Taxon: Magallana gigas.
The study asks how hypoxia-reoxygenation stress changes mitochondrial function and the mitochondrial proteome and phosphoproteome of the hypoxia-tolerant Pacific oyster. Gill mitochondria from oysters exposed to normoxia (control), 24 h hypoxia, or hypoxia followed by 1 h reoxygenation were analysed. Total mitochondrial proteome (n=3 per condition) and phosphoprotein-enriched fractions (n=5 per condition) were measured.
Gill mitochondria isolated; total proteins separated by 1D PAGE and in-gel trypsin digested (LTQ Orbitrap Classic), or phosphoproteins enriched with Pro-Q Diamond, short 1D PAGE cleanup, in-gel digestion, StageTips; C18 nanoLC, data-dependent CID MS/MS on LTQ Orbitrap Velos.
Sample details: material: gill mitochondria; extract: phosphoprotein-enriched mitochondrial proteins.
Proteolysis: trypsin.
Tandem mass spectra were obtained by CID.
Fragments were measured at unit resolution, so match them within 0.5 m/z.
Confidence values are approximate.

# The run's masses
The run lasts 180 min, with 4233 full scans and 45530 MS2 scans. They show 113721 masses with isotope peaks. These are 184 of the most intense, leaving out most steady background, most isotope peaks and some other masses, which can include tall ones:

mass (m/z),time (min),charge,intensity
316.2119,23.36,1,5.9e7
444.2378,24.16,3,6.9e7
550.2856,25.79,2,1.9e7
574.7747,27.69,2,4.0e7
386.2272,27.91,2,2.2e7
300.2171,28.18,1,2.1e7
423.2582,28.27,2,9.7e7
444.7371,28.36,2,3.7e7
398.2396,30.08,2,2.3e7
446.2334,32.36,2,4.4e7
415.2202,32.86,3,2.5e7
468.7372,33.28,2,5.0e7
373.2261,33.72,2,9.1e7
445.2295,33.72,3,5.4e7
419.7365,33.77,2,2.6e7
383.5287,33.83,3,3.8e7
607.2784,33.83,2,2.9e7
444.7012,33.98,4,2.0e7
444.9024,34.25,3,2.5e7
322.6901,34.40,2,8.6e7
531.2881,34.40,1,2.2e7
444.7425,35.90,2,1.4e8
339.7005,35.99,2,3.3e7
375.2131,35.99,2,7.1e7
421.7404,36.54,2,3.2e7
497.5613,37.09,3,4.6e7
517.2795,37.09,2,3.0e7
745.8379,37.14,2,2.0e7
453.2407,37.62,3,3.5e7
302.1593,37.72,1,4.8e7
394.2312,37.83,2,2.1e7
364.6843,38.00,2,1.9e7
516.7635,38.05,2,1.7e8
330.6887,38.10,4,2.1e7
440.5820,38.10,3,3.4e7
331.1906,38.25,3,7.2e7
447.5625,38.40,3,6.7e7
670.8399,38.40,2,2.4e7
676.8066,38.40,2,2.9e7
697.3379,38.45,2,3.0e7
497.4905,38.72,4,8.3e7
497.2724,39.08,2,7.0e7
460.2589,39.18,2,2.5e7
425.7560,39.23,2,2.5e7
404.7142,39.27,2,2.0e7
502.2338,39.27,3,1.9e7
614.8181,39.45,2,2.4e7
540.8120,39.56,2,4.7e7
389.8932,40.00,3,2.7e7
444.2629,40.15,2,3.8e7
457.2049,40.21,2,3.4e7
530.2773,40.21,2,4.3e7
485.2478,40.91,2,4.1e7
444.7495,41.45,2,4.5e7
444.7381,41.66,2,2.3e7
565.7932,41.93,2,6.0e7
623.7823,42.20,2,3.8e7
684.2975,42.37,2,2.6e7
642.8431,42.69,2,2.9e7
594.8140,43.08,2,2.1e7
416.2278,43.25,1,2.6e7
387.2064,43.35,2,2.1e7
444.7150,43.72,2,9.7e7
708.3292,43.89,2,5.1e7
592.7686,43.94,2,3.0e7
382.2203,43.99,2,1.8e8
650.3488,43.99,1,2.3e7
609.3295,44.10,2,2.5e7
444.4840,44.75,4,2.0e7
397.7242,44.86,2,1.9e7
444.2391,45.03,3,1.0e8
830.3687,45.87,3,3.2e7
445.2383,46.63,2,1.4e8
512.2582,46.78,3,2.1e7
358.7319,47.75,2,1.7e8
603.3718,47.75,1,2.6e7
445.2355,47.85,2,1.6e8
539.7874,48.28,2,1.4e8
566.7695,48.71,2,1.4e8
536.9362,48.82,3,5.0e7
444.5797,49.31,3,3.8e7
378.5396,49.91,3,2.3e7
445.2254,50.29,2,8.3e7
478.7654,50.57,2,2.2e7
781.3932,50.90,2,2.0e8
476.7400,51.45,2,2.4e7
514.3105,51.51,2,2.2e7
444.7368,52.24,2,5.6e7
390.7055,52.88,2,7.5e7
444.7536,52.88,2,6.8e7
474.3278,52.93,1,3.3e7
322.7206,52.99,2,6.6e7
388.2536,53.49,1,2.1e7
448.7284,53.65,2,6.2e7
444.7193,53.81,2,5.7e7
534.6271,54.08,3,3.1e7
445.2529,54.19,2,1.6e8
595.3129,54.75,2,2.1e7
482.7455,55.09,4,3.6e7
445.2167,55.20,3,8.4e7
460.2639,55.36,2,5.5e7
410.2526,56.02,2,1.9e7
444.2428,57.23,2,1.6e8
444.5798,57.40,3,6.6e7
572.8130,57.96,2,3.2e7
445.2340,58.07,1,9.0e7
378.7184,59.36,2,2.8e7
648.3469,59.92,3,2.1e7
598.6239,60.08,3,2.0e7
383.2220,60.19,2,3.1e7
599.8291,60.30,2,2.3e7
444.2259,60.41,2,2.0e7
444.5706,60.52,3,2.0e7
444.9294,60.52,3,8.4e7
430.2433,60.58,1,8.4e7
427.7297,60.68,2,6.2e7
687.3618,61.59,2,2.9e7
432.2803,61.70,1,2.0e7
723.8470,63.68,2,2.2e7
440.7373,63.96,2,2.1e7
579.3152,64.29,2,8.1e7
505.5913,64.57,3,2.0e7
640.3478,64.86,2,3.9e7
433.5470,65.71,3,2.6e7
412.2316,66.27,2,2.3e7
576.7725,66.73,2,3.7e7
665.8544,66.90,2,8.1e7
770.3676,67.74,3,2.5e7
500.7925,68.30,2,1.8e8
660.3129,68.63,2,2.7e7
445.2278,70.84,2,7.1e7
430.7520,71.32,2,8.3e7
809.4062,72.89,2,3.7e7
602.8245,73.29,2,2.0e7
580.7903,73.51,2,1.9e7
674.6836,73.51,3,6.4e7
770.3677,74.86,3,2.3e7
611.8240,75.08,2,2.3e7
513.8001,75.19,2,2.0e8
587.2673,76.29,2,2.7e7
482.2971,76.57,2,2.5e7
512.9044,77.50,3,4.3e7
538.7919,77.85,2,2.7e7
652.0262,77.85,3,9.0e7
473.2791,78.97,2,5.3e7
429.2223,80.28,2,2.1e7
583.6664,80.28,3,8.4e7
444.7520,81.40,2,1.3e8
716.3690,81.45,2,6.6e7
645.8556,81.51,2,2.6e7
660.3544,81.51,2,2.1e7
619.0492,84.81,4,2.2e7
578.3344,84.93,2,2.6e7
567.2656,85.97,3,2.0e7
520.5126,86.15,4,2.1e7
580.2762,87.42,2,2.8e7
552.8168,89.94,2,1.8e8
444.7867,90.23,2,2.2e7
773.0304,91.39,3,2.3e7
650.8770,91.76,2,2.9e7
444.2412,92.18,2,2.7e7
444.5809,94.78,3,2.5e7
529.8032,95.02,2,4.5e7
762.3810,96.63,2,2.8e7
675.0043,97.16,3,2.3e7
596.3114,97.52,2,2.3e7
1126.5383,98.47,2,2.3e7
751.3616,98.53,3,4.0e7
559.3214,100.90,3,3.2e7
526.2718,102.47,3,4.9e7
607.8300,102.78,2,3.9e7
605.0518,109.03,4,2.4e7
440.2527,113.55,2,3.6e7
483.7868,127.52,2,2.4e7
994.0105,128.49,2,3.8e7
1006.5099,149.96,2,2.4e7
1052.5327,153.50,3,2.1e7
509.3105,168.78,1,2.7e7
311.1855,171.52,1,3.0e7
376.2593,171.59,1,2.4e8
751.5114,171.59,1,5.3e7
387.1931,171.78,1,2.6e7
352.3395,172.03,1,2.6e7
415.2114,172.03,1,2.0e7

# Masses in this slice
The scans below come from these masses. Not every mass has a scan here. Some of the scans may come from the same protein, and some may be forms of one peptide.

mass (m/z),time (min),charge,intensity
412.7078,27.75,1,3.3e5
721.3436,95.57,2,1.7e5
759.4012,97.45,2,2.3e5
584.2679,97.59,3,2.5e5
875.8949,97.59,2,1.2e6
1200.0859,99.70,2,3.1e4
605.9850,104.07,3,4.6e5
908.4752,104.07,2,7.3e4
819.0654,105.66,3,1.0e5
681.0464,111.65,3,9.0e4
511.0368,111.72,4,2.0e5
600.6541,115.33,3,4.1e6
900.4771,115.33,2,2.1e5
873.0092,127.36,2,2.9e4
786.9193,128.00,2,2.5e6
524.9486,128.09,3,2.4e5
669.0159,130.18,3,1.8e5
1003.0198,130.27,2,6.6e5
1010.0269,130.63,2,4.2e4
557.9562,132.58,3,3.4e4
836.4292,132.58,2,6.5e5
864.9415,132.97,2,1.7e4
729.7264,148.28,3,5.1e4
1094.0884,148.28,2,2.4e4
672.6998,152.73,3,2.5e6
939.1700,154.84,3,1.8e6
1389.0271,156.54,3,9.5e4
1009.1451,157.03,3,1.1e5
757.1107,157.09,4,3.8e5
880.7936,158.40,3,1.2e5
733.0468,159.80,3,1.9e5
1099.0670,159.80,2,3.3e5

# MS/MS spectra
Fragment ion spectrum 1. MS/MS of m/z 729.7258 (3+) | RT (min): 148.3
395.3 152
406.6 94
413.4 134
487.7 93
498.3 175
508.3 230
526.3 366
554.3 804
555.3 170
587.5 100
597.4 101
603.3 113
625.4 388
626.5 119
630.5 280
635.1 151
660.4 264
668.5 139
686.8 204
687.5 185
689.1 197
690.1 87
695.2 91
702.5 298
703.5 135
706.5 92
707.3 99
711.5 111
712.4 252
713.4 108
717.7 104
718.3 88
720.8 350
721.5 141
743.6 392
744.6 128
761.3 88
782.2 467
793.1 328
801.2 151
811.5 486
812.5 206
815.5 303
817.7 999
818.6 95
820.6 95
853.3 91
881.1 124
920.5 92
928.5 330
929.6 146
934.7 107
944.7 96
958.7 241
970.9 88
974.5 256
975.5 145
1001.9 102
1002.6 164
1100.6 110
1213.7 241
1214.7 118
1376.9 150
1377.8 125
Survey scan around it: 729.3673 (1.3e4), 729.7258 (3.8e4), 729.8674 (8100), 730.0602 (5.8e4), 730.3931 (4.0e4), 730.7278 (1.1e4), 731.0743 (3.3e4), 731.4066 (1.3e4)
Identified fragments:
ion	m/z
y5	554.3
y6 +A	625.4
y7 +W	811.5
y8 +Y	974.5
y11^2 +N[+0.9840]GI	630.5
y12^2 +I	686.8
y13^2 +I	743.6
y14^2 +V	793.1
y18^2	1001.9
b6	603.3
b7 +V	702.5
b8 +I	815.5
b9 +I	928.5
b11 +N[+0.9840]G	1100.6
b12 +I	1213.7
b13 +Y	1376.9
b13^2	689.1
b14^2 +W	782.2
b15^2 +A	817.7
b18^2 +PNA	958.7
b5-H2O	498.3
y5 isotope	555.3
y6 isotope	626.5
b7 isotope	703.5
y7 isotope	812.5
b9 isotope	929.6
y8 isotope	975.5
b12 isotope	1214.7
b13 isotope	1377.8
Likeliest peptide: IAPYASVIIN[+0.9840]GIYWAPNAPR
Probability correct: 95%

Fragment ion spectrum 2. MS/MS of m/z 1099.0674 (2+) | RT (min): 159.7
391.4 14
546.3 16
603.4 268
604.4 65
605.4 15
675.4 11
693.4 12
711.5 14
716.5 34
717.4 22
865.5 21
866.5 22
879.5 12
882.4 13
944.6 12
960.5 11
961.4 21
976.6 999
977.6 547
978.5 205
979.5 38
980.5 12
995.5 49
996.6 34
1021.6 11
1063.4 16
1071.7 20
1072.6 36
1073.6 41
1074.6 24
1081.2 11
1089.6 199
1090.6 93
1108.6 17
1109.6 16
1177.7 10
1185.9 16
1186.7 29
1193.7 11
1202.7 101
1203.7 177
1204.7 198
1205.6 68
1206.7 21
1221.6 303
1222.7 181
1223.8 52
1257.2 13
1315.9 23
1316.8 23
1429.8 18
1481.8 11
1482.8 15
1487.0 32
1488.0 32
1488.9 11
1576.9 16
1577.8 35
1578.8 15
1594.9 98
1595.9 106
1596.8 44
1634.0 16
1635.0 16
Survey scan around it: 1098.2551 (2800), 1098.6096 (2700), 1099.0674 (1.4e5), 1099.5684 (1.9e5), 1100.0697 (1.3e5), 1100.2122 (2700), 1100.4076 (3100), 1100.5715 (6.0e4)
Identified fragments:
ion	m/z
y5	603.4
y6 +I	716.5
y7 +Y	879.5
y8 +P	976.6
y9 +L	1089.6
y10 +L	1202.7
y11 +L	1315.9
y13 +GN	1487.0
b9	995.5
b11 +LL	1221.6
b13 +PY	1481.8
b14 +I	1594.9
y9-H2O	1071.7
y9-NH3	1072.6
b8-NH3	865.5
b11-H2O	1203.7
b11-NH3	1204.7
b14-NH3	1577.8
y5 isotope	604.4
y8 isotope	977.6
b9 isotope	996.6
y9 isotope	1090.6
b11-NH3 isotope	1205.6
b11 isotope	1222.7
y11 isotope	1316.8
y13 isotope	1488.0
b14-NH3 isotope	1578.8
b14 isotope	1595.9
Likeliest peptide: EATDFFGNLLLPYIPDMLK
Probability correct: 99%

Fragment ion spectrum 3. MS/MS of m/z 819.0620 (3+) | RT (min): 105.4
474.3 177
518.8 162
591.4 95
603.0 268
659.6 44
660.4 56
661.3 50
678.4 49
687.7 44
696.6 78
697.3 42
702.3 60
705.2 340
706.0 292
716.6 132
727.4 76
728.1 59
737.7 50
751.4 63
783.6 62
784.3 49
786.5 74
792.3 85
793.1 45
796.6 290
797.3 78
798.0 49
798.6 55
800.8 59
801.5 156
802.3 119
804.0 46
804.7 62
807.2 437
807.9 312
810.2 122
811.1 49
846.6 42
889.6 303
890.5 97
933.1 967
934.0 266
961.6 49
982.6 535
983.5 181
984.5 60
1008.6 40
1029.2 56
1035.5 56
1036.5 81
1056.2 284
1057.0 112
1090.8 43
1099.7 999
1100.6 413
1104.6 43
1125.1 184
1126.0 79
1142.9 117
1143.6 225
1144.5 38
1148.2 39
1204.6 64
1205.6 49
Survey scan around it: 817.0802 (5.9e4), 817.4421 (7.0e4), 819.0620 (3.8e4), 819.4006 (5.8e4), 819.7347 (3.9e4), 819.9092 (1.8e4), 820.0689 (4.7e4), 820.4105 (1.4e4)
Identified fragments:
ion	m/z
y9	1036.5
y9^2	518.8
y11 +PA	1204.6
y11^2	603.0
y14^2 +GGL	716.6
y15^2 +C[+57.0215]	796.6
y16^2 +W	889.6
y17^2 +S	933.1
y18^2 +V	982.6
y19^2 +F	1056.2
y20^2 +S	1099.7
y21^2 +S	1142.9
b5	591.4
b6 +S	678.4
b4-H2O	474.3
b6-H2O	660.4
y11 isotope	1205.6
Likeliest peptide: [+57.0215]-ISSFVSWC[+57.0215]GGLPAPEHSNSPIR
Probability correct: 80%

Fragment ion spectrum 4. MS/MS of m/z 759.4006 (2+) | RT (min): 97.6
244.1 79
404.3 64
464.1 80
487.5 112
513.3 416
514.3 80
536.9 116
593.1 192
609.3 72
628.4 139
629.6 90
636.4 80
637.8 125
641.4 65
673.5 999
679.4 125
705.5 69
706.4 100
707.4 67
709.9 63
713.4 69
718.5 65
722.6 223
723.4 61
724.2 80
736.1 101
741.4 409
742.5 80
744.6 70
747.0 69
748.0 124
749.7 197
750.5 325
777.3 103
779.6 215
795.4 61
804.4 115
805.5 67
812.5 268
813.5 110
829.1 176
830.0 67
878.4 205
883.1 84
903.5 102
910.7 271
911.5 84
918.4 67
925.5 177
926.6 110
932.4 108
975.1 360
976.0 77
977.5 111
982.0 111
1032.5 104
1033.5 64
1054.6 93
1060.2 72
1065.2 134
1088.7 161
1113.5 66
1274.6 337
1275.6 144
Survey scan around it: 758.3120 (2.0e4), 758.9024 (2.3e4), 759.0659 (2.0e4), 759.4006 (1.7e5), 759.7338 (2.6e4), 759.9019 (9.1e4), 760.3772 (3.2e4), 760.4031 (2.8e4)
Identified fragments:
ion	m/z
y4	513.3
y5 +D	628.4
y6 +L	741.4
y7 +A	812.5
y8 +I	925.5
y9 +E	1054.6
y10^2 +Y	609.3
y12^2 +AG	673.5
b4	464.1
b5 +E	593.1
b6 +I	706.4
b7 +A	777.3
y7-NH3	795.4
y11^2 or b11^2	637.8
y11 or b11	1274.6
parent-H2O^2	750.5
y4 isotope	514.3
y6 isotope	742.5
y7 isotope	813.5
y8 isotope	926.6
Likeliest peptide: [+57.0215]-DAGYEIALDRLPK
Probability correct: 90%

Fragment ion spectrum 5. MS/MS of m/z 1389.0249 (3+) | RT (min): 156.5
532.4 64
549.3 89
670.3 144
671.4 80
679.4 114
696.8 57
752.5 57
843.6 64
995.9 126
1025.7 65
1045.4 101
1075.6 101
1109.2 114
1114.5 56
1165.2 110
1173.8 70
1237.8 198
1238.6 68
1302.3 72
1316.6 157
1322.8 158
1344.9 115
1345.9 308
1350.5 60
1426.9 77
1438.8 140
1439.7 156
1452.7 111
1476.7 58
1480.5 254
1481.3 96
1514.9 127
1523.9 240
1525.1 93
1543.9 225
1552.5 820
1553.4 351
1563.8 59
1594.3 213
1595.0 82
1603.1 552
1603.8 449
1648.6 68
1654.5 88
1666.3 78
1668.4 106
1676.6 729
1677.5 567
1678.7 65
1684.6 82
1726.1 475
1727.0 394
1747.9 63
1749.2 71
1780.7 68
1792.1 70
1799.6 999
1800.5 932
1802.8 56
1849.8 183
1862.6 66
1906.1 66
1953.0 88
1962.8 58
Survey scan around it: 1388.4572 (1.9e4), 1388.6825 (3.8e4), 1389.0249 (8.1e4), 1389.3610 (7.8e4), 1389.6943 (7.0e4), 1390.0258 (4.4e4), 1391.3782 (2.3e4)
Identified fragments:
ion	m/z
y6	670.3
y9 +YIE	1075.6
y12 +PHE	1438.8
y16^2	995.9
y22^2	1302.3
y23^2 +S	1345.9
y25^2 +NV	1452.7
y26^2 +G	1480.5
y28^2 +GS	1552.5
y29^2 +T	1603.1
y30^2 +F	1676.6
y31^2 +V	1726.1
y32^2 +F	1799.6
y33^2 +V	1849.8
y34^2 +L	1906.1
b18	1747.9
y19-H2O^2	1165.2
y28-H2O^2	1543.9
y29-H2O^2	1594.3
b6-H2O	549.3
y36-H2O^3 or y36-NH3^3	1316.6
y6 isotope	671.4
y12 isotope	1439.7
Likeliest peptide: SIGPLVFVFTGSGNVSQGAQEVFQ[+0.9840]EFPHEYIEPESLPK
Probability correct: 40%
Could also be: SIGPLVFVFTGSGN[+0.9840]VSQGAQEVFQEFPHEYIEPESLPK (confidence 20%); SIGPLVFVFTGSGNVSQ[+0.9840]GAQEVFQEFPHEYIEPESLPK (confidence 15%); SIGPLVFVFTGSGNVSQGAQ[+0.9840]EVFQEFPHEYIEPESLPK (confidence 10%)
Same sequence; the site is what is uncertain.

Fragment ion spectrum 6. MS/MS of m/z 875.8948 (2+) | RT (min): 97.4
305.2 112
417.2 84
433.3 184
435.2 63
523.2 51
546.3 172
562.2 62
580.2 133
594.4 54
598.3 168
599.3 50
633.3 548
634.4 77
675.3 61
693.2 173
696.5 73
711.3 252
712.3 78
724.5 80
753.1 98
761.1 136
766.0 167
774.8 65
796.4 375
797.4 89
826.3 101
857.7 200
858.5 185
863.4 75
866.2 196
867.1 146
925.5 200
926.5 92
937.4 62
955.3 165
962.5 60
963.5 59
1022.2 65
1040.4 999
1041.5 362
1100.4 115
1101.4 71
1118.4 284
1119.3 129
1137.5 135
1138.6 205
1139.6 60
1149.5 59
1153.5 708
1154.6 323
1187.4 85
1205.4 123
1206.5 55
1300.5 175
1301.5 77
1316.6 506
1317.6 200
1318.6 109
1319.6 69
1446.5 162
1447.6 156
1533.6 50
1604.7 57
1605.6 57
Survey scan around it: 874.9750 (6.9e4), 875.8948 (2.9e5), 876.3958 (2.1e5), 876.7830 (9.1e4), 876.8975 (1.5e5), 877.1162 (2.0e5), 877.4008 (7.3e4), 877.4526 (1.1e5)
Identified fragments:
ion	m/z
y3 +SAK	305.2
y4 +Q	433.3
y5 +I	546.3
y6 +S	633.3
y7 +Y	796.4
y8 +E	925.5
y9 +D	1040.4
y10 +I	1153.5
y11 +Y	1316.6
y12 +M	1447.6
y12^2	724.5
y13^2 +T	774.8
b4	435.2
b5 +Y	598.3
b6 +I	711.3
b7 +D	826.3
b8 +E	955.3
b9 +Y	1118.4
b10 +S	1205.4
b12 +IQ	1446.5
b13 +S	1533.6
b14 +A	1604.7
y13-H2O^2	766.0
b5-H2O	580.2
b6-H2O	693.2
b8-H2O	937.4
b9-H2O	1100.4
b10-H2O	1187.4
b11-H2O	1300.5
b5 isotope	599.3
y6 isotope	634.4
b6 isotope	712.3
y7 isotope	797.4
y8 isotope	926.5
y9 isotope	1041.5
b9-H2O isotope	1101.4
b9 isotope	1119.3
y10 isotope	1154.6
b10 isotope	1206.5
b11-H2O isotope	1301.5
y11 isotope	1317.6
b14 isotope	1605.6
Likeliest peptide: DSTMYIDEYSIQSAK
Probability correct: 99%

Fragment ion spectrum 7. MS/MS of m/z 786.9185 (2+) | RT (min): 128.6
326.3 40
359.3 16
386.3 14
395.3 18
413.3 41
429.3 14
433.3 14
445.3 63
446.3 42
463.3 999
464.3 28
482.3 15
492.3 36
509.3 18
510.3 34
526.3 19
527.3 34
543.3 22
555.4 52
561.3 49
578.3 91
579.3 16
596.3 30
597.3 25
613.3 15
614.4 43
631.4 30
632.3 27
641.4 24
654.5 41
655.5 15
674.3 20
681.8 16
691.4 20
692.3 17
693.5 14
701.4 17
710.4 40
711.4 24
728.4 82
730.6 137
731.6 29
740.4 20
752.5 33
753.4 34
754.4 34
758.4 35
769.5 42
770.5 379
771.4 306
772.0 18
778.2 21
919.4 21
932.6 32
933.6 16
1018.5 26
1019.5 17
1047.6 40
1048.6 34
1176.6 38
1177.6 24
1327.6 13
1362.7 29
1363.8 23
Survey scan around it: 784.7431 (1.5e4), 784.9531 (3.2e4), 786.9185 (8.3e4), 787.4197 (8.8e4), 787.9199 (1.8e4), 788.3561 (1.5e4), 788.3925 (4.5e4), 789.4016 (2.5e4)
Identified fragments:
ion	m/z
y5	555.4
y6 +V	654.5
y7 +D	769.5
y8 +Y	932.6
y9 +D	1047.6
y10 +E	1176.6
y11 +W	1362.7
y12^2 +P	730.6
b4	526.3
b5 +D	641.4
b7 +YD	919.4
b8 +V	1018.5
y7-NH3	752.5
parent-H2O^2	778.2
y6 isotope	655.5
y8 isotope	933.6
b8 isotope	1019.5
y10 isotope	1177.6
y11 isotope	1363.8
Likeliest peptide: LPWEDYDVPLVVK
Probability correct: 90%

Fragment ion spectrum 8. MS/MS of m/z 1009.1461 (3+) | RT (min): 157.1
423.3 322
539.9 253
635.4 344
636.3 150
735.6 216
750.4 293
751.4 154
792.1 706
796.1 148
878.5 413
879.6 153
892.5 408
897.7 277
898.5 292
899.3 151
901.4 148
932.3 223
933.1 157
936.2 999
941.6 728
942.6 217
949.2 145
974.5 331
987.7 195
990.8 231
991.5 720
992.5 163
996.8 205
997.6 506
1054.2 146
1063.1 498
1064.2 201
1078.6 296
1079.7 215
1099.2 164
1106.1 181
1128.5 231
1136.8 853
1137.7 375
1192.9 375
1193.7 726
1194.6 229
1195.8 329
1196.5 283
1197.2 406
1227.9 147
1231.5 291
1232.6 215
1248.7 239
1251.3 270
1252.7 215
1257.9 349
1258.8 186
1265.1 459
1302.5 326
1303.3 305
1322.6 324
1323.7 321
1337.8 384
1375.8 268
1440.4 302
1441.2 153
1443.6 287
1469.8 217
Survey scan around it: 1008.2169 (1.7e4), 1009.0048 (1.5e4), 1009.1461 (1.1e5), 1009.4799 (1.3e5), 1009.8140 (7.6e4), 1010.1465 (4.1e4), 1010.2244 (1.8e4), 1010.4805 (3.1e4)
Identified fragments:
ion	m/z
y3 +FEK	423.3
y5 +LV	635.4
y6 +D	750.4
y7 +K	878.5
y8 +L	991.5
y9 +S	1078.6
y9^2	539.9
y10 +D	1193.7
y11 +E	1322.6
y12 +F	1469.8
y12^2	735.6
y13^2 +L	792.1
y16^2 +SPD	941.6
y18^2 +DK	1063.1
y19^2 +F	1136.8
y20^2 +L	1192.9
y20^3	796.1
y21^2 +E	1257.9
y22^2 +C[+57.0215]	1337.8
y22^3	892.5
y23^3 +M	936.2
b7	901.4
b10 +DKS	1231.5
b12 +PD	1443.6
b16^2	974.5
b20^2	1195.8
b21^2 +L	1252.7
b22^2 +V	1302.5
b23^2 +F	1375.8
b24^2 +E	1440.4
y17-H2O^2	996.8
y18-H2O^2	1054.2
y21-H2O^2	1248.7
y5 isotope	636.3
y6 isotope	751.4
y7 isotope	879.6
y8 isotope	992.5
y9 isotope	1079.7
y10 isotope	1194.6
b10 isotope	1232.6
y11 isotope	1323.7
Likeliest peptide: GYMC[+57.0215]ELFDKSPDLFEDSLKDLVFEK
Probability correct: 99%

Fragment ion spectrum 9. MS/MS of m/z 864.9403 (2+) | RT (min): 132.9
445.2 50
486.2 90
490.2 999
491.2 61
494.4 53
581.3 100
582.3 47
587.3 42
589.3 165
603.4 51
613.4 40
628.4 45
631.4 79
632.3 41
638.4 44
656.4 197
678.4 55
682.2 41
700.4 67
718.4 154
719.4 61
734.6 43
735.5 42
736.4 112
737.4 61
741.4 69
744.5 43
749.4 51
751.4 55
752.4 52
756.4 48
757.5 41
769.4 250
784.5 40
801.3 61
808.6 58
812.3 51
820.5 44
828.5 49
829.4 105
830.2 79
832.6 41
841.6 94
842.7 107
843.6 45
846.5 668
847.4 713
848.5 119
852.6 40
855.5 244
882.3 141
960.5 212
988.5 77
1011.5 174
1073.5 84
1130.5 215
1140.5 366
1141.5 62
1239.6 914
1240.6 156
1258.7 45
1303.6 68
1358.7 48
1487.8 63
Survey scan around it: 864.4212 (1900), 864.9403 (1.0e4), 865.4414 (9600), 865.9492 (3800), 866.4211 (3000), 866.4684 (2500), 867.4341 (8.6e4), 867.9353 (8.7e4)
Identified fragments:
ion	m/z
y4	490.2
y5 +V	589.3
y6 +E	718.4
y7 +E	847.4
y8 +L	960.5
y9 +L	1073.5
y10 +G	1130.5
y12 +DL	1358.7
y13 +E	1487.8
y13^2	744.5
b4	486.2
b6 +LG	656.4
b7 +L	769.4
b9 +LE	1011.5
b10 +E	1140.5
b11 +V	1239.6
y6-H2O	700.4
y7-H2O	829.4
b5-H2O	581.3
b6-H2O	638.4
b7-H2O	751.4
a6	628.4
a7	741.4
y4 isotope	491.2
b5-H2O isotope	582.3
y6 isotope	719.4
y7 isotope	848.5
b10 isotope	1141.5
b11 isotope	1240.6
Likeliest peptide: [+57.0215]-AIEDLGLLEEVPMDK
Probability correct: 80%

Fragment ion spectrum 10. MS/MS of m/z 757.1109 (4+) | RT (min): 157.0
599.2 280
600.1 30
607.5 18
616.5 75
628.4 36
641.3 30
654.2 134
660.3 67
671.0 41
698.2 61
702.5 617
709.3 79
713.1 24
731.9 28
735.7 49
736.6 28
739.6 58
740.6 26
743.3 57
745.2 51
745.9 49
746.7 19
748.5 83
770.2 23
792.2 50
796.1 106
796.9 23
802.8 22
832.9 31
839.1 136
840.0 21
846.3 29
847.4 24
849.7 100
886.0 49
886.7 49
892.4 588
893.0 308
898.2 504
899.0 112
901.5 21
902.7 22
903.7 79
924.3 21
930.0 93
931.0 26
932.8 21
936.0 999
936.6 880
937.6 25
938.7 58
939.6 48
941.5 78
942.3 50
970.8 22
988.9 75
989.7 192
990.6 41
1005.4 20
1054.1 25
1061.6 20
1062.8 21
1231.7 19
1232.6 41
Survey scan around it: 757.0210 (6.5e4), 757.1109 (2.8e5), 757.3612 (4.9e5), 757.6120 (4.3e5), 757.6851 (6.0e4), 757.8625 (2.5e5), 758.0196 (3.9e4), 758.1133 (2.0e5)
Same neutral mass as scan 8, in a different charge state and at about the same time. The peaks in common include that scan's y20^3, y22^3 and y23^3.
Identified fragments:
ion	m/z
y14^2	849.7
y15^2 +P	898.2
y15^3	599.2
y20^3	796.1
y21^3 +E	839.1
y22^3 +C[+57.0215]	892.4
y23^3 +M	936.0
b5	641.3
y23-H2O^3	930.0
Likeliest peptide: GYMC[+57.0215]ELFDKSPDLFEDSLKDLVFEK
Probability correct: 99%

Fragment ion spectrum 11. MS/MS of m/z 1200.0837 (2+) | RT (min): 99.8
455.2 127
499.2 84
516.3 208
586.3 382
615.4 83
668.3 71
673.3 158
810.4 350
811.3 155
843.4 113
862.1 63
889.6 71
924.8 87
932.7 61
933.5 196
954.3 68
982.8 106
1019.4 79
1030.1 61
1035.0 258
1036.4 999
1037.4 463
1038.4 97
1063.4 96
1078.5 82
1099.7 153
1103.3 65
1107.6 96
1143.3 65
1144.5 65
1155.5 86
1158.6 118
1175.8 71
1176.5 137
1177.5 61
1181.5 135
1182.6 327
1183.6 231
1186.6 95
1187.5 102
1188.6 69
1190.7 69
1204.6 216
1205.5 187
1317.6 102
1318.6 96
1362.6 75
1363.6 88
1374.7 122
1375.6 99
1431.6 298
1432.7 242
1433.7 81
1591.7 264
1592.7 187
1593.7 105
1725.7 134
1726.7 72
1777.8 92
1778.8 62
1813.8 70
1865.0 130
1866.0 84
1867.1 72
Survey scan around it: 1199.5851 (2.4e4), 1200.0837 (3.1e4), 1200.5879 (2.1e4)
Identified fragments:
ion	m/z
y5	586.3
y6 +S	673.3
y7 +H	810.4
y9 +PE	1036.4
y10 +A	1107.6
y11 +P	1204.6
y12 +L	1317.6
y13 +G	1374.7
y14 +G	1431.6
y15 +C[+57.0215]	1591.7
y16 +W	1777.8
y16^2	889.6
y20^2	1099.7
y21^2 +S	1143.3
b13	1362.6
b16 +PEH	1725.7
y4-NH3	455.2
y9-NH3	1019.4
y11-H2O	1186.6
y11-NH3	1187.5
b5-H2O	516.3
b10-H2O	1063.4
b11-H2O	1176.5
parent-H2O^2	1190.7
y7 isotope	811.3
y9 isotope	1037.4
y11-NH3 isotope	1188.6
y11 isotope	1205.5
y12 isotope	1318.6
y13 isotope	1375.6
y14 isotope	1432.7
y15 isotope	1592.7
b16 isotope	1726.7
y16 isotope	1778.8
Likeliest peptide: ISSFVSWC[+57.0215]GGLPAPEHSNSPIR selected as M+1
Probability correct: 99%

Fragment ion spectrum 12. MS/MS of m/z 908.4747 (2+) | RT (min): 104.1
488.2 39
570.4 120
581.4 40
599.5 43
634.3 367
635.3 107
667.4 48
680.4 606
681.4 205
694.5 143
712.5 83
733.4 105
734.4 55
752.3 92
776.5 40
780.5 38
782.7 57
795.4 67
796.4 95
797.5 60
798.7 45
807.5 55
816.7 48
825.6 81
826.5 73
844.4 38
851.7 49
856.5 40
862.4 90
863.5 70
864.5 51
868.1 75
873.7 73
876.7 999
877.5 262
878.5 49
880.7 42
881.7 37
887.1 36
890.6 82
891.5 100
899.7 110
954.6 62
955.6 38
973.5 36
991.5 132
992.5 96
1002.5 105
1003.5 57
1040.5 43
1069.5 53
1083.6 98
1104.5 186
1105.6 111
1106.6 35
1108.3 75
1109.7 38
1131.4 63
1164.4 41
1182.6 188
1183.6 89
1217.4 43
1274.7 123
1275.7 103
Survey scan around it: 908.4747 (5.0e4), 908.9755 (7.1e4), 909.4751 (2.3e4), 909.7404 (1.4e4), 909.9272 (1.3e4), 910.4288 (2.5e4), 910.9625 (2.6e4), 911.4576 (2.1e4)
Identified fragments:
ion	m/z
y5	634.3
y6 +V	733.4
y7 +E	862.4
y8 +E	991.5
y9 +L	1104.5
y11 +GL	1274.7
y12^2 +L	694.5
b7	712.5
b8 +L	825.6
b9 +E	954.6
b10 +E	1083.6
b11 +V	1182.6
y7-H2O	844.4
y8-H2O	973.5
b6-H2O	581.4
parent-H2O^2	899.7
y5 isotope	635.3
y6 isotope	734.4
b9 isotope	955.6
y8 isotope	992.5
y9 isotope	1105.6
b11 isotope	1183.6
y11 isotope	1275.7
Likeliest peptide: AIEDLGLLEEVPM[+15.9949]DKK
Probability correct: 99%

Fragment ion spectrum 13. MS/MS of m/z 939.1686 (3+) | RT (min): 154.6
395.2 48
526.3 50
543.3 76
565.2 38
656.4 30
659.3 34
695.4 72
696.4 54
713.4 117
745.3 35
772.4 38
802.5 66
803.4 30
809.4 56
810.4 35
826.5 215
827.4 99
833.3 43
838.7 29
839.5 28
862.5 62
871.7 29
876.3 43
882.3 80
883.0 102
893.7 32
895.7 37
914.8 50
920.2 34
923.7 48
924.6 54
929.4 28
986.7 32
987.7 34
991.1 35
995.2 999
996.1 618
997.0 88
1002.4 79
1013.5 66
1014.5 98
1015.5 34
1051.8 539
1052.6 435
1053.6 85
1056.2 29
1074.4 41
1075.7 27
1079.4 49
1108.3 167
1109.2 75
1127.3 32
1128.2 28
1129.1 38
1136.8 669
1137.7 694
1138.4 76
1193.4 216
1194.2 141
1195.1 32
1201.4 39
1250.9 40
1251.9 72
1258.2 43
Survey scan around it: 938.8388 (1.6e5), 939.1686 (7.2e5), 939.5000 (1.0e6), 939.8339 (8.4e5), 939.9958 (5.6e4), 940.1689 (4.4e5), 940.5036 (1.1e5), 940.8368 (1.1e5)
Identified fragments:
ion	m/z
y7	802.5
y9 +PN	1013.5
y18^2	995.2
y19^2 +L	1051.8
y20^2 +L	1108.3
y21^2 +G	1136.8
y22^2 +L	1193.4
y24^3 +MQ	882.3
b5	543.3
b7 +GL	713.4
b8 +L	826.5
b5-NH3	526.3
b8-NH3	809.4
y7 isotope	803.4
b8-NH3 isotope	810.4
b8 isotope	827.4
Likeliest peptide: GIMQLGLLNPEQVASLHPNGPLTTWK selected as M+1
Probability correct: 55%
Could also be: GIMQLGLLNPEQVASLHPN[+0.9840]GPLTTWK (confidence 25%); GIMQLGLLN[+0.9840]PEQVASLHPNGPLTTWK (confidence 5%)

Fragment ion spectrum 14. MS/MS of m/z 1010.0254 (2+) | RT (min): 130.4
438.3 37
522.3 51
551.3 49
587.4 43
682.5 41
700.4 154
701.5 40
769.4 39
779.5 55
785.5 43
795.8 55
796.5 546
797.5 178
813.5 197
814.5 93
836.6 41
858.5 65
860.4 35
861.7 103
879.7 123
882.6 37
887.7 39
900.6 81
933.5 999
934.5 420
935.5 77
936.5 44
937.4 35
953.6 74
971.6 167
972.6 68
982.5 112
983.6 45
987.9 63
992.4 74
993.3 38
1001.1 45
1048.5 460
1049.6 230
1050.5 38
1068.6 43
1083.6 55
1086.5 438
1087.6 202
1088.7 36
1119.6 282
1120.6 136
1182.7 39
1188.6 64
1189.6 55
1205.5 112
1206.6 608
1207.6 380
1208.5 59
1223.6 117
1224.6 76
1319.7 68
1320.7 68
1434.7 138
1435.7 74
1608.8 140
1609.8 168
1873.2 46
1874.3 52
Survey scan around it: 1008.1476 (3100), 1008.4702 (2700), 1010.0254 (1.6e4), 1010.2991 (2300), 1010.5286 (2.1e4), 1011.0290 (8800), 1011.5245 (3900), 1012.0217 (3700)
Identified fragments:
ion	m/z
y4	522.3
y7 +GSI	779.5
y8 +G	836.6
y9 +P	933.5
y10 +D	1048.5
y11 +A	1119.6
y12 +S	1206.6
y13 +I	1319.7
y14 +D	1434.7
y15 +C[+71.0371]	1608.8
y16^2 +I	861.7
b6	700.4
b7 +I	813.5
b8 +S	900.6
b9 +A	971.6
b10 +D	1086.5
y11-H2O^2	551.3
y12-H2O	1188.6
b6-H2O	682.5
b8-H2O	882.6
b10-H2O	1068.6
b12-NH3	1223.6
b16-NH3	1609.8
a7	785.5
parent-H2O^2	1001.1
b6 isotope	701.5
b7 isotope	814.5
y9 isotope	934.5
b9 isotope	972.6
y10 isotope	1049.6
b10 isotope	1087.6
y11 isotope	1120.6
y12 isotope	1207.6
b12-NH3 isotope	1224.6
y13 isotope	1320.7
y14 isotope	1435.7
Likeliest peptide: LLAIC[+71.0371]DISADPGGSIEFVK
Probability correct: 70%

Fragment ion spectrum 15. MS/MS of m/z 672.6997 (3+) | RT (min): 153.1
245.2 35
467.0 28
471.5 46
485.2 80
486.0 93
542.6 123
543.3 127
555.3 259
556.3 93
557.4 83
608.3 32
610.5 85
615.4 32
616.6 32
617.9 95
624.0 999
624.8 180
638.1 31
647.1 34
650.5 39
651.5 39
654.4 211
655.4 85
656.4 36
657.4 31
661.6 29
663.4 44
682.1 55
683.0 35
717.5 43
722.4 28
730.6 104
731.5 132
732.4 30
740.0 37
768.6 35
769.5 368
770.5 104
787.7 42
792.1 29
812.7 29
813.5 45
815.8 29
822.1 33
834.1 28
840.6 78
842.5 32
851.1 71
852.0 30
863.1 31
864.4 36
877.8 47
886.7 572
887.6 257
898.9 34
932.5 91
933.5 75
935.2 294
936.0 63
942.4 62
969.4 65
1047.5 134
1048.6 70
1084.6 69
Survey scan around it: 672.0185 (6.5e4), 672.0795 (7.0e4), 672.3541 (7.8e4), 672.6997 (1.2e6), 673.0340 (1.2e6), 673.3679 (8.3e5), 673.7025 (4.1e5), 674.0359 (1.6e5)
Compared with scan 7, the neutral mass is about 443.25 Da heavier. Shared peaks include scan 7's y5, y7, y8, y9 and y12^2. Moved by the same mass: scan 7's b4 to 969.4 (b8 here), b5 to 1084.6 (b9 here).
Identified fragments:
ion	m/z
y5	555.3
y7 +DV	769.5
y8 +Y	932.5
y8^2	467.0
y9 +D	1047.5
y12^2 +PWE	730.6
y14^2 +KL	851.1
y15^2 +A	886.7
y16^2 +P	935.2
b2 +FP	245.2
b8	969.4
b8^2	485.2
b9 +D	1084.6
b9^2	542.6
b12^2 +YDV	731.5
y16^3 or b10^2	624.0
b6 or y6	654.4
y5 isotope	556.3
y7 isotope	770.5
y9 isotope	1048.6
Likeliest peptide: FPAKLPWEDYDVPLVVK
Probability correct: 99%

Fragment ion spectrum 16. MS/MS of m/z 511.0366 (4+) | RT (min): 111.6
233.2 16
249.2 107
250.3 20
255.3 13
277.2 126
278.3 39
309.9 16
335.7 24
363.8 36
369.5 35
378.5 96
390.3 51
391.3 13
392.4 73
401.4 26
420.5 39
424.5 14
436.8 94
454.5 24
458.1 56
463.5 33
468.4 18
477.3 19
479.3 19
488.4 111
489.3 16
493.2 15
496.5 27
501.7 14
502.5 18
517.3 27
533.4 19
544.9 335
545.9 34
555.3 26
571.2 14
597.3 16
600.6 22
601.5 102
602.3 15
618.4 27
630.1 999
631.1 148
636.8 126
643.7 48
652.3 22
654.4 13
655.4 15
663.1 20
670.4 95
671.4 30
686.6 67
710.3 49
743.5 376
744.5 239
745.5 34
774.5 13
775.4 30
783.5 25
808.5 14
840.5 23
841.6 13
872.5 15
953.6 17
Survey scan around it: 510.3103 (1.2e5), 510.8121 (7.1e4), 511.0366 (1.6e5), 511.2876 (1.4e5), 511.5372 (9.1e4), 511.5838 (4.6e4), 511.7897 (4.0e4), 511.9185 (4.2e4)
Identified fragments:
ion	m/z
y3 +DKK	390.3
y5 +PM	618.4
y8^2 +EEV	488.4
y9^2 +L	544.9
y10^2 +L	601.5
y11^2 +G	630.1
y12^2 +L	686.6
y13^2 +D	743.5
b5	555.3
b6 +D	670.4
b6^2	335.7
b7 +L	783.5
b7^2	392.4
b8 +G	840.5
b12^2	663.1
y3 isotope	391.3
b6 isotope	671.4
b8 isotope	841.6
Likeliest peptide: LKAIEDLGLLEEVPMDKK
Probability correct: 99%

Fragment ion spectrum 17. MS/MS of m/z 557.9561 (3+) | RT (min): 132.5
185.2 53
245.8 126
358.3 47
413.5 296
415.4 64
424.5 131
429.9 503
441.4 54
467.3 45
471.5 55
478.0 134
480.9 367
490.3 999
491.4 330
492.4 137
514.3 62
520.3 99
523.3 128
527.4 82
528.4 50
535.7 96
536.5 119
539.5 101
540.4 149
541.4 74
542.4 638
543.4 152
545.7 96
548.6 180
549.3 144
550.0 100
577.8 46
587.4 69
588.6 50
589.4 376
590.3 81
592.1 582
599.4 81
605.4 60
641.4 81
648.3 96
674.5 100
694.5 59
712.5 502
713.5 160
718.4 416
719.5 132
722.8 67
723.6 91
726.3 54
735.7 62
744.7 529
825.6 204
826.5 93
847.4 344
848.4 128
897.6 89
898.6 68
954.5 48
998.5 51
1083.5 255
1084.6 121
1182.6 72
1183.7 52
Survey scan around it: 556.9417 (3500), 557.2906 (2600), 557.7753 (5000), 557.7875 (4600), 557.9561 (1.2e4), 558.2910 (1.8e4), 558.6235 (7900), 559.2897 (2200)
Compared with scan 12, this peptide measures about 144.09 Da lighter. Shared peaks include scan 12's b7, b8, b9, b10 and b11. Shifted by that mass: scan 12's y5 to 490.3 (y4 here), y6 to 589.4 (y5 here), y7 to 718.4 (y6 here), y8 to 847.4 (y7 here).
Identified fragments:
ion	m/z
y4	490.3
y4^2	245.8
y5 +V	589.4
y6 +E	718.4
y7 +E	847.4
y7^2	424.5
y8^2 +L	480.9
y13^2	744.7
b2 +AI	185.2
b6	599.4
b7 +L	712.5
b8 +L	825.6
b8^2	413.5
b9 +E	954.5
b9^2	478.0
b10 +E	1083.5
b11 +V	1182.6
b11^2	592.1
y7-H2O^2	415.4
b7-H2O	694.5
a5	514.3
b5 or b10^2	542.4
y4 isotope	491.4
y5 isotope	590.3
b7 isotope	713.5
y6 isotope	719.5
b8 isotope	826.5
y7 isotope	848.4
b10 isotope	1084.6
b11 isotope	1183.7
Likeliest peptide: AIEDLGLLEEVPMDK
Probability correct: 99%

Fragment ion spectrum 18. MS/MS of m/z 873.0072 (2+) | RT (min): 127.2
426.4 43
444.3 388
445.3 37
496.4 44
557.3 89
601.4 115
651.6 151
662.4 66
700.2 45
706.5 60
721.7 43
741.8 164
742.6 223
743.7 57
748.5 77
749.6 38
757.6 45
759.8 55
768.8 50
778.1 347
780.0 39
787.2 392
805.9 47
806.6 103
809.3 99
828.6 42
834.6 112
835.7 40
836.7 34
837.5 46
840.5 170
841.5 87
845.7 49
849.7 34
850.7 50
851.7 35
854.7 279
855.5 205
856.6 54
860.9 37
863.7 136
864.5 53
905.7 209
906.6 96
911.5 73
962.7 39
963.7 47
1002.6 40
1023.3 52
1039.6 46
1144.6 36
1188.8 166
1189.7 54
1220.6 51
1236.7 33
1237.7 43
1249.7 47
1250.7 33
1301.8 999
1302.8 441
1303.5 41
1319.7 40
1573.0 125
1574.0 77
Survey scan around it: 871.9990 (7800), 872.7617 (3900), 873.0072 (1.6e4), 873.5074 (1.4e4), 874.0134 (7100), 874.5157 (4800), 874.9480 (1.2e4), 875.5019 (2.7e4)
Identified fragments:
ion	m/z
y5	444.3
y6 +L	557.3
y8 +PW	840.5
y9 +A	911.5
y10 +Q	1039.6
y12 +PI	1249.7
b4	496.4
b6 +PI	706.5
b7 +Q	834.6
b8 +A	905.7
b9 +P	1002.6
b10 +W	1188.8
b11 +L	1301.8
b11^2	651.6
b14 +PSS	1573.0
b14^2	787.2
b14-H2O^2	778.1
a7	806.6
y5 isotope	445.3
b7 isotope	835.7
y8 isotope	841.5
b8 isotope	906.6
b10 isotope	1189.7
y12 isotope	1250.7
b11 isotope	1302.8
b14 isotope	1574.0
Likeliest peptide: ILLRPIQAPWLPSSPG
Probability correct: 99%

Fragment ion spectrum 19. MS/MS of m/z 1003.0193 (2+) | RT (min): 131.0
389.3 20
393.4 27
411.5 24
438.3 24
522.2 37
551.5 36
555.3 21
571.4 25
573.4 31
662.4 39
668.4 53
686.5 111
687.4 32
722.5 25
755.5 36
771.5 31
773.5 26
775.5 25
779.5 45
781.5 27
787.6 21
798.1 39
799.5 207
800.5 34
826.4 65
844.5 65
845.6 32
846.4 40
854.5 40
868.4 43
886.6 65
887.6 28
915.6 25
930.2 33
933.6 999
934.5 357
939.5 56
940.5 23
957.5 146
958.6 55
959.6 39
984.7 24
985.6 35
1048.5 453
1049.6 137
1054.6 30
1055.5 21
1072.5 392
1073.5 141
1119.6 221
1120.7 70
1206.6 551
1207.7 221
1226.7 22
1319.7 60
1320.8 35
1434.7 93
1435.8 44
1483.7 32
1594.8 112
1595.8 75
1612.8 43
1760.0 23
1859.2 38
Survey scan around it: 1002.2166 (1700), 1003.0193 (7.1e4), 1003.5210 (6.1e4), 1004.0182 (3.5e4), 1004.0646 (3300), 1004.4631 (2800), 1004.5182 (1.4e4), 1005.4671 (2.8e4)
Identified fragments:
ion	m/z
y4	522.2
y6 +SI	722.5
y7 +G	779.5
y9 +PG	933.6
y10 +D	1048.5
y11 +A	1119.6
y12 +S	1206.6
y13 +I	1319.7
y14 +D	1434.7
y15 +C[+57.0215]	1594.8
y15^2	798.1
y16^2 +I	854.5
b4	411.5
b5 +C[+57.0215]	571.4
b6 +D	686.5
b7 +I	799.5
b8 +S	886.6
b9 +A	957.5
b10 +D	1072.5
b12 +PG	1226.7
b15 +GSI	1483.7
b16 +E	1612.8
b17 +F	1760.0
y9-H2O	915.6
b6-H2O	668.4
b7-H2O	781.5
b8-H2O	868.4
b9-H2O	939.5
b10-H2O	1054.6
a7	771.5
b6 isotope	687.4
b7 isotope	800.5
b8 isotope	887.6
y9 isotope	934.5
b9 isotope	958.6
y10 isotope	1049.6
b10-H2O isotope	1055.5
b10 isotope	1073.5
y11 isotope	1120.7
y12 isotope	1207.7
y13 isotope	1320.8
y14 isotope	1435.8
Likeliest peptide: LLAIC[+57.0215]DISADPGGSIEFVK
Probability correct: 99%

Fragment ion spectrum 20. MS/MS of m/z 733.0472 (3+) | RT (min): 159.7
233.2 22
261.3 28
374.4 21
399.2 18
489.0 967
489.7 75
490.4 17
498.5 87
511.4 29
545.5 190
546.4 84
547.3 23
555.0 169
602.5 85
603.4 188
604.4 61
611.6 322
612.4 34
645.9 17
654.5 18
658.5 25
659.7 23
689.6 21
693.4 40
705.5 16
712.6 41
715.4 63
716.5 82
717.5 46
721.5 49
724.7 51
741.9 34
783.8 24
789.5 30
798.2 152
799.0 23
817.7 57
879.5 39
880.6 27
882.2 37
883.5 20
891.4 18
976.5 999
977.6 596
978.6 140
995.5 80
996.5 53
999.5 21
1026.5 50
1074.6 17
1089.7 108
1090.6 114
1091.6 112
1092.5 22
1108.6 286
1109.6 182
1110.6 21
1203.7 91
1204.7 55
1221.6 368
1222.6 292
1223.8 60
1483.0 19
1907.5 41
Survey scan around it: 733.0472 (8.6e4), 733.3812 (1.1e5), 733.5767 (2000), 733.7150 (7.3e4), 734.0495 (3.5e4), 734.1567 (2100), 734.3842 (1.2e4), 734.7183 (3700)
The same neutral mass as scan 2, at another charge and at about the same time. Shared peaks include that scan's b9, b11, y5, y6, y7, y8 and y9.
Identified fragments:
ion	m/z
y5	603.4
y6 +I	716.5
y7 +Y	879.5
y8 +P	976.5
y8^2	489.0
y9 +L	1089.7
y9^2	545.5
y11^2 +LL	658.5
y12^2 +N	715.4
y14^2 +FG	817.7
b9	995.5
b9^2	498.5
b10 +L	1108.6
b10^2	555.0
b11 +L	1221.6
b11^2	611.6
b14^2 +PYI	798.2
b4-H2O	399.2
b6-H2O	693.4
b10-H2O	1090.6
b11-H2O	1203.7
y5 isotope	604.4
y6 isotope	717.5
y7 isotope	880.6
y8 isotope	977.6
b9 isotope	996.5
b10 isotope	1109.6
b11-H2O isotope	1204.7
b11 isotope	1222.6
Likeliest peptide: EATDFFGNLLLPYIPDMLK
Probability correct: 99%

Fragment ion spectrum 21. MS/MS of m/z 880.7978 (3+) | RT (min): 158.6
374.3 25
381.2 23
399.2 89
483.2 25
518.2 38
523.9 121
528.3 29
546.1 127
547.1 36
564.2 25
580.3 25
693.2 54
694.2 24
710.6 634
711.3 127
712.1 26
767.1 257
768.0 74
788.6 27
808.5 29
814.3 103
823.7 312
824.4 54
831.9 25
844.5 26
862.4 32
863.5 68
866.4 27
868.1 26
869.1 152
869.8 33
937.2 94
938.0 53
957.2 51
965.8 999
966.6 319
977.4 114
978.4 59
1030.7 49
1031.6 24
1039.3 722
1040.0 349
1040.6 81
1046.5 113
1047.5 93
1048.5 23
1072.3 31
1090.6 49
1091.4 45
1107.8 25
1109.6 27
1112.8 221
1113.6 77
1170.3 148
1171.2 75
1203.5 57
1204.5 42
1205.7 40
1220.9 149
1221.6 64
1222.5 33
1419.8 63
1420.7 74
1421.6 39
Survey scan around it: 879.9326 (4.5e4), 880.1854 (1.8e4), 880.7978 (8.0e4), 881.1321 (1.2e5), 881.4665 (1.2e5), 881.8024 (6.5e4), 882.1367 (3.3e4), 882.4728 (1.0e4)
Compared with scan 2, this peptide measures about 443.25 Da heavier. Shared peaks include scan 2's b11. Moved by the same mass: that scan's y5 to 1046.5 (y9 here), y8 to 1419.8 (y12 here).
Identified fragments:
ion	m/z
y9	1046.5
y9^2	523.9
y10^2 +I	580.3
y12 +PY	1419.8
y12^2	710.6
y13^2 +L	767.1
y14^2 +L	823.7
y16^2 +NL	937.2
y17^2 +G	965.8
y18^2 +F	1039.3
y19^2 +F	1112.8
y20^2 +D	1170.3
y21^2 +T	1220.9
b5	564.2
b6 +F	711.3
b11	1221.6
b4-H2O	399.2
b5-H2O	546.1
b9-H2O	977.4
y21^3 or y14-H2O^2	814.3
b5-H2O isotope	547.1
b6 isotope	712.1
y9 isotope	1047.5
b11 isotope	1222.5
Likeliest peptide: EATDFFGNLLLPYIPDMLKFPAK
Probability correct: 99%

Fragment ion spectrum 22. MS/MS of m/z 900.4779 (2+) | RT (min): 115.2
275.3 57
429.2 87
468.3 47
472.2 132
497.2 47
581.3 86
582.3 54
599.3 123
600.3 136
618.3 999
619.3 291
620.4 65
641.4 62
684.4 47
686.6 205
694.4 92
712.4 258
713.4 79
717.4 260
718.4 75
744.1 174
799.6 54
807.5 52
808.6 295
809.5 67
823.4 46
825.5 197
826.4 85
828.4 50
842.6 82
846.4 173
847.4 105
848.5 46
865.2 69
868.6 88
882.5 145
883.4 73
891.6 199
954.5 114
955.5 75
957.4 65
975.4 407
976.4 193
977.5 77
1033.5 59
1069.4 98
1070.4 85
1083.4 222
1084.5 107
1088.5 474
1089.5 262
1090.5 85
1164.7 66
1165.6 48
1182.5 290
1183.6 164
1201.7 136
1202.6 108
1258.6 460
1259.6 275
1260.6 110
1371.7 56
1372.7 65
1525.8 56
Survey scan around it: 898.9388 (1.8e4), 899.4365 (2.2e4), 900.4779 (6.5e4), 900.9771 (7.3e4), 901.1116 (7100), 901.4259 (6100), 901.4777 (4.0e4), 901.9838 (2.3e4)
Relative to scan 12, this peptide measures about 15.99 Da lighter. Recurring here: scan 12's b7, b8, b9, b10 and b11. Moved by the same mass: scan 12's y5 to 618.3, y6 to 717.4, y7 to 846.4, y8 to 975.4, y9 to 1088.5.
Identified fragments:
ion	m/z
y2 +KK	275.3
y5 +PMD	618.3
y6 +V	717.4
y7 +E	846.4
y8 +E	975.4
y9 +L	1088.5
y10 +L	1201.7
y11 +G	1258.6
y12 +L	1371.7
y12^2	686.6
y13^2 +D	744.1
y14^2 +E	808.6
y15^2 +I	865.2
b4	429.2
b6 +LG	599.3
b7 +L	712.4
b8 +L	825.5
b9 +E	954.5
b10 +E	1083.4
b11 +V	1182.5
b14 +PMD	1525.8
y5-H2O	600.3
y7-H2O	828.4
y8-H2O	957.4
b6-H2O	581.3
b7-H2O	694.4
b8-H2O	807.5
b11-H2O	1164.7
a7	684.4
parent-H2O^2	891.6
y5 isotope	619.3
b7 isotope	713.4
y6 isotope	718.4
b8 isotope	826.4
y7 isotope	847.4
b9 isotope	955.5
y8 isotope	976.4
b10 isotope	1084.5
y9 isotope	1089.5
b11 isotope	1183.6
y10 isotope	1202.6
y11 isotope	1259.6
Likeliest peptide: AIEDLGLLEEVPMDKK
Probability correct: 99%

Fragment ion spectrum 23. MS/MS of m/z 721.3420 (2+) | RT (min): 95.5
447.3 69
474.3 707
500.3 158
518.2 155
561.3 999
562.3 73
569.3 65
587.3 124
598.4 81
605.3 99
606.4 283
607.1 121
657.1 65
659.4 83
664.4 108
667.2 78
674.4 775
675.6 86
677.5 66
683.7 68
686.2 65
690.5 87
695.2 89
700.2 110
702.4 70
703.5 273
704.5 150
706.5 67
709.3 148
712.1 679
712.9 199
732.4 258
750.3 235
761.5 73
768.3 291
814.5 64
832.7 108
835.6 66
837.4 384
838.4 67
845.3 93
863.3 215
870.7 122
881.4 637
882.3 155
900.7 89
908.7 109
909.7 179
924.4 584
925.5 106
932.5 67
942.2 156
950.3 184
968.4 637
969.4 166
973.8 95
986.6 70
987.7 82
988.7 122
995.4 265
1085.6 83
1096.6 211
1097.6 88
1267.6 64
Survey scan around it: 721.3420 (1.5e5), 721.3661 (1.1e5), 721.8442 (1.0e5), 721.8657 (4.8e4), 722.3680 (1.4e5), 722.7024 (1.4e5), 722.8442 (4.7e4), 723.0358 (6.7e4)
Identified fragments:
ion	m/z
y4	474.3
y5 +S	561.3
y6 +I	674.4
y7 +Y	837.4
y8 +S	924.4
y9 +A	995.4
y10 +T	1096.6
y11^2 +V	598.4
b4	447.3
b5 +A	518.2
b6 +S	605.3
b7 +Y	768.3
b8 +I	881.4
b9 +S	968.4
b12 +PAM	1267.6
b5-H2O	500.3
b6-H2O	587.3
b7-H2O	750.3
b8-H2O	863.3
b9-H2O	950.3
parent-H2O^2	712.1
y5 isotope	562.3
y7 isotope	838.4
b8 isotope	882.3
y8 isotope	925.5
b9 isotope	969.4
y10 isotope	1097.6
Likeliest peptide: N[+0.9840]MVTASYISPAMR
Probability correct: 98%

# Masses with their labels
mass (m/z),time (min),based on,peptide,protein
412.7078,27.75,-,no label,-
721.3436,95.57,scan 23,N[+0.9840]MVTASYISPAMR,"Alpha-aminoadipic semialdehyde synthase, mitochondrial (K1Q1Q9)"
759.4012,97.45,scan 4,[+57.0215]-DAGYEIALDRLPK,"Alpha-aminoadipic semialdehyde synthase, mitochondrial (K1Q1Q9)"
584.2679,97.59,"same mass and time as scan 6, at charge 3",DSTMYIDEYSIQSAK,"Alpha-aminoadipic semialdehyde synthase, mitochondrial (K1Q1Q9)"
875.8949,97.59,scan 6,DSTMYIDEYSIQSAK,"Alpha-aminoadipic semialdehyde synthase, mitochondrial (K1Q1Q9)"
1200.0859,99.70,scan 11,ISSFVSWC[+57.0215]GGLPAPEHSNSPIR selected as M+1,"Alpha-aminoadipic semialdehyde synthase, mitochondrial (K1Q1Q9)"
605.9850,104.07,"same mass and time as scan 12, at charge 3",AIEDLGLLEEVPM[+15.9949]DKK,"Alpha-aminoadipic semialdehyde synthase, mitochondrial (K1Q1Q9)"
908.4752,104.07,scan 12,AIEDLGLLEEVPM[+15.9949]DKK,"Alpha-aminoadipic semialdehyde synthase, mitochondrial (K1Q1Q9)"
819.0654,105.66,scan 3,[+57.0215]-ISSFVSWC[+57.0215]GGLPAPEHSNSPIR (uncertain),"Alpha-aminoadipic semialdehyde synthase, mitochondrial (K1Q1Q9), if the peptide is right"
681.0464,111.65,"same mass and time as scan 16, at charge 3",LKAIEDLGLLEEVPMDKK,"Alpha-aminoadipic semialdehyde synthase, mitochondrial (K1Q1Q9)"
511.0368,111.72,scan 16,LKAIEDLGLLEEVPMDKK,"Alpha-aminoadipic semialdehyde synthase, mitochondrial (K1Q1Q9)"
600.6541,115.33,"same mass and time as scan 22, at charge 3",AIEDLGLLEEVPMDKK,"Alpha-aminoadipic semialdehyde synthase, mitochondrial (K1Q1Q9)"
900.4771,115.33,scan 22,AIEDLGLLEEVPMDKK,"Alpha-aminoadipic semialdehyde synthase, mitochondrial (K1Q1Q9)"
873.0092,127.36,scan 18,ILLRPIQAPWLPSSPG,"Alpha-aminoadipic semialdehyde synthase, mitochondrial (K1Q1Q9)"
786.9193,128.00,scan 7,LPWEDYDVPLVVK,"Alpha-aminoadipic semialdehyde synthase, mitochondrial (K1Q1Q9)"
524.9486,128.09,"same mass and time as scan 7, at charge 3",LPWEDYDVPLVVK,"Alpha-aminoadipic semialdehyde synthase, mitochondrial (K1Q1Q9)"
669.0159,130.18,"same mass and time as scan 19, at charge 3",LLAIC[+57.0215]DISADPGGSIEFVK,"Alpha-aminoadipic semialdehyde synthase, mitochondrial (K1Q1Q9)"
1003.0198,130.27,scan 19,LLAIC[+57.0215]DISADPGGSIEFVK,"Alpha-aminoadipic semialdehyde synthase, mitochondrial (K1Q1Q9)"
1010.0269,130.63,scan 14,LLAIC[+71.0371]DISADPGGSIEFVK (uncertain),"Alpha-aminoadipic semialdehyde synthase, mitochondrial (K1Q1Q9), if the peptide is right"
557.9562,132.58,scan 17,AIEDLGLLEEVPMDK,"Alpha-aminoadipic semialdehyde synthase, mitochondrial (K1Q1Q9)"
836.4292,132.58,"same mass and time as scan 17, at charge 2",AIEDLGLLEEVPMDK,"Alpha-aminoadipic semialdehyde synthase, mitochondrial (K1Q1Q9)"
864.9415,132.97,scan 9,[+57.0215]-AIEDLGLLEEVPMDK (uncertain),"Alpha-aminoadipic semialdehyde synthase, mitochondrial (K1Q1Q9), if the peptide is right"
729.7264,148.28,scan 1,IAPYASVIIN[+0.9840]GIYWAPNAPR,"Alpha-aminoadipic semialdehyde synthase, mitochondrial (K1Q1Q9)"
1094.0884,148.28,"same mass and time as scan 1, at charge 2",IAPYASVIIN[+0.9840]GIYWAPNAPR,"Alpha-aminoadipic semialdehyde synthase, mitochondrial (K1Q1Q9)"
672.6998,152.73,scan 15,FPAKLPWEDYDVPLVVK,"Alpha-aminoadipic semialdehyde synthase, mitochondrial (K1Q1Q9)"
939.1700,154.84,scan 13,GIMQLGLLNPEQVASLHPNGPLTTWK selected as M+1 (uncertain),"Alpha-aminoadipic semialdehyde synthase, mitochondrial (K1Q1Q9), if the peptide is right"
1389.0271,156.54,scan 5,SIGPLVFVFTGSGNVSQGAQEVFQ[+0.9840]EFPHEYIEPESLPK (only a guess),"Alpha-aminoadipic semialdehyde synthase, mitochondrial (K1Q1Q9), if the peptide is right"
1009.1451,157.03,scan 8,GYMC[+57.0215]ELFDKSPDLFEDSLKDLVFEK,"Alpha-aminoadipic semialdehyde synthase, mitochondrial (K1Q1Q9)"
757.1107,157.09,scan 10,GYMC[+57.0215]ELFDKSPDLFEDSLKDLVFEK,"Alpha-aminoadipic semialdehyde synthase, mitochondrial (K1Q1Q9)"
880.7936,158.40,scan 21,EATDFFGNLLLPYIPDMLKFPAK,"Alpha-aminoadipic semialdehyde synthase, mitochondrial (K1Q1Q9)"
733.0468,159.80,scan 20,EATDFFGNLLLPYIPDMLK,"Alpha-aminoadipic semialdehyde synthase, mitochondrial (K1Q1Q9)"
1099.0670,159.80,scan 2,EATDFFGNLLLPYIPDMLK,"Alpha-aminoadipic semialdehyde synthase, mitochondrial (K1Q1Q9)"

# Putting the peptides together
- Scans 1, 2, 4, 6, 7, 8, 10, 11, 12, 15, 16, 17, 18, 19, 20, 21, 22 and 23: 15 peptides of Alpha-aminoadipic semialdehyde synthase, mitochondrial (CGI_10022642, K1Q1Q9, Magallana gigas). These scans cover residues 155-167, 254-273, 282-297, 305-323, 392-427, 553-565, 607-628, 685-699, 743-767 and 775-792 of its 906 residues. Scans 3, 5, 9, 13 and 14 may belong here too.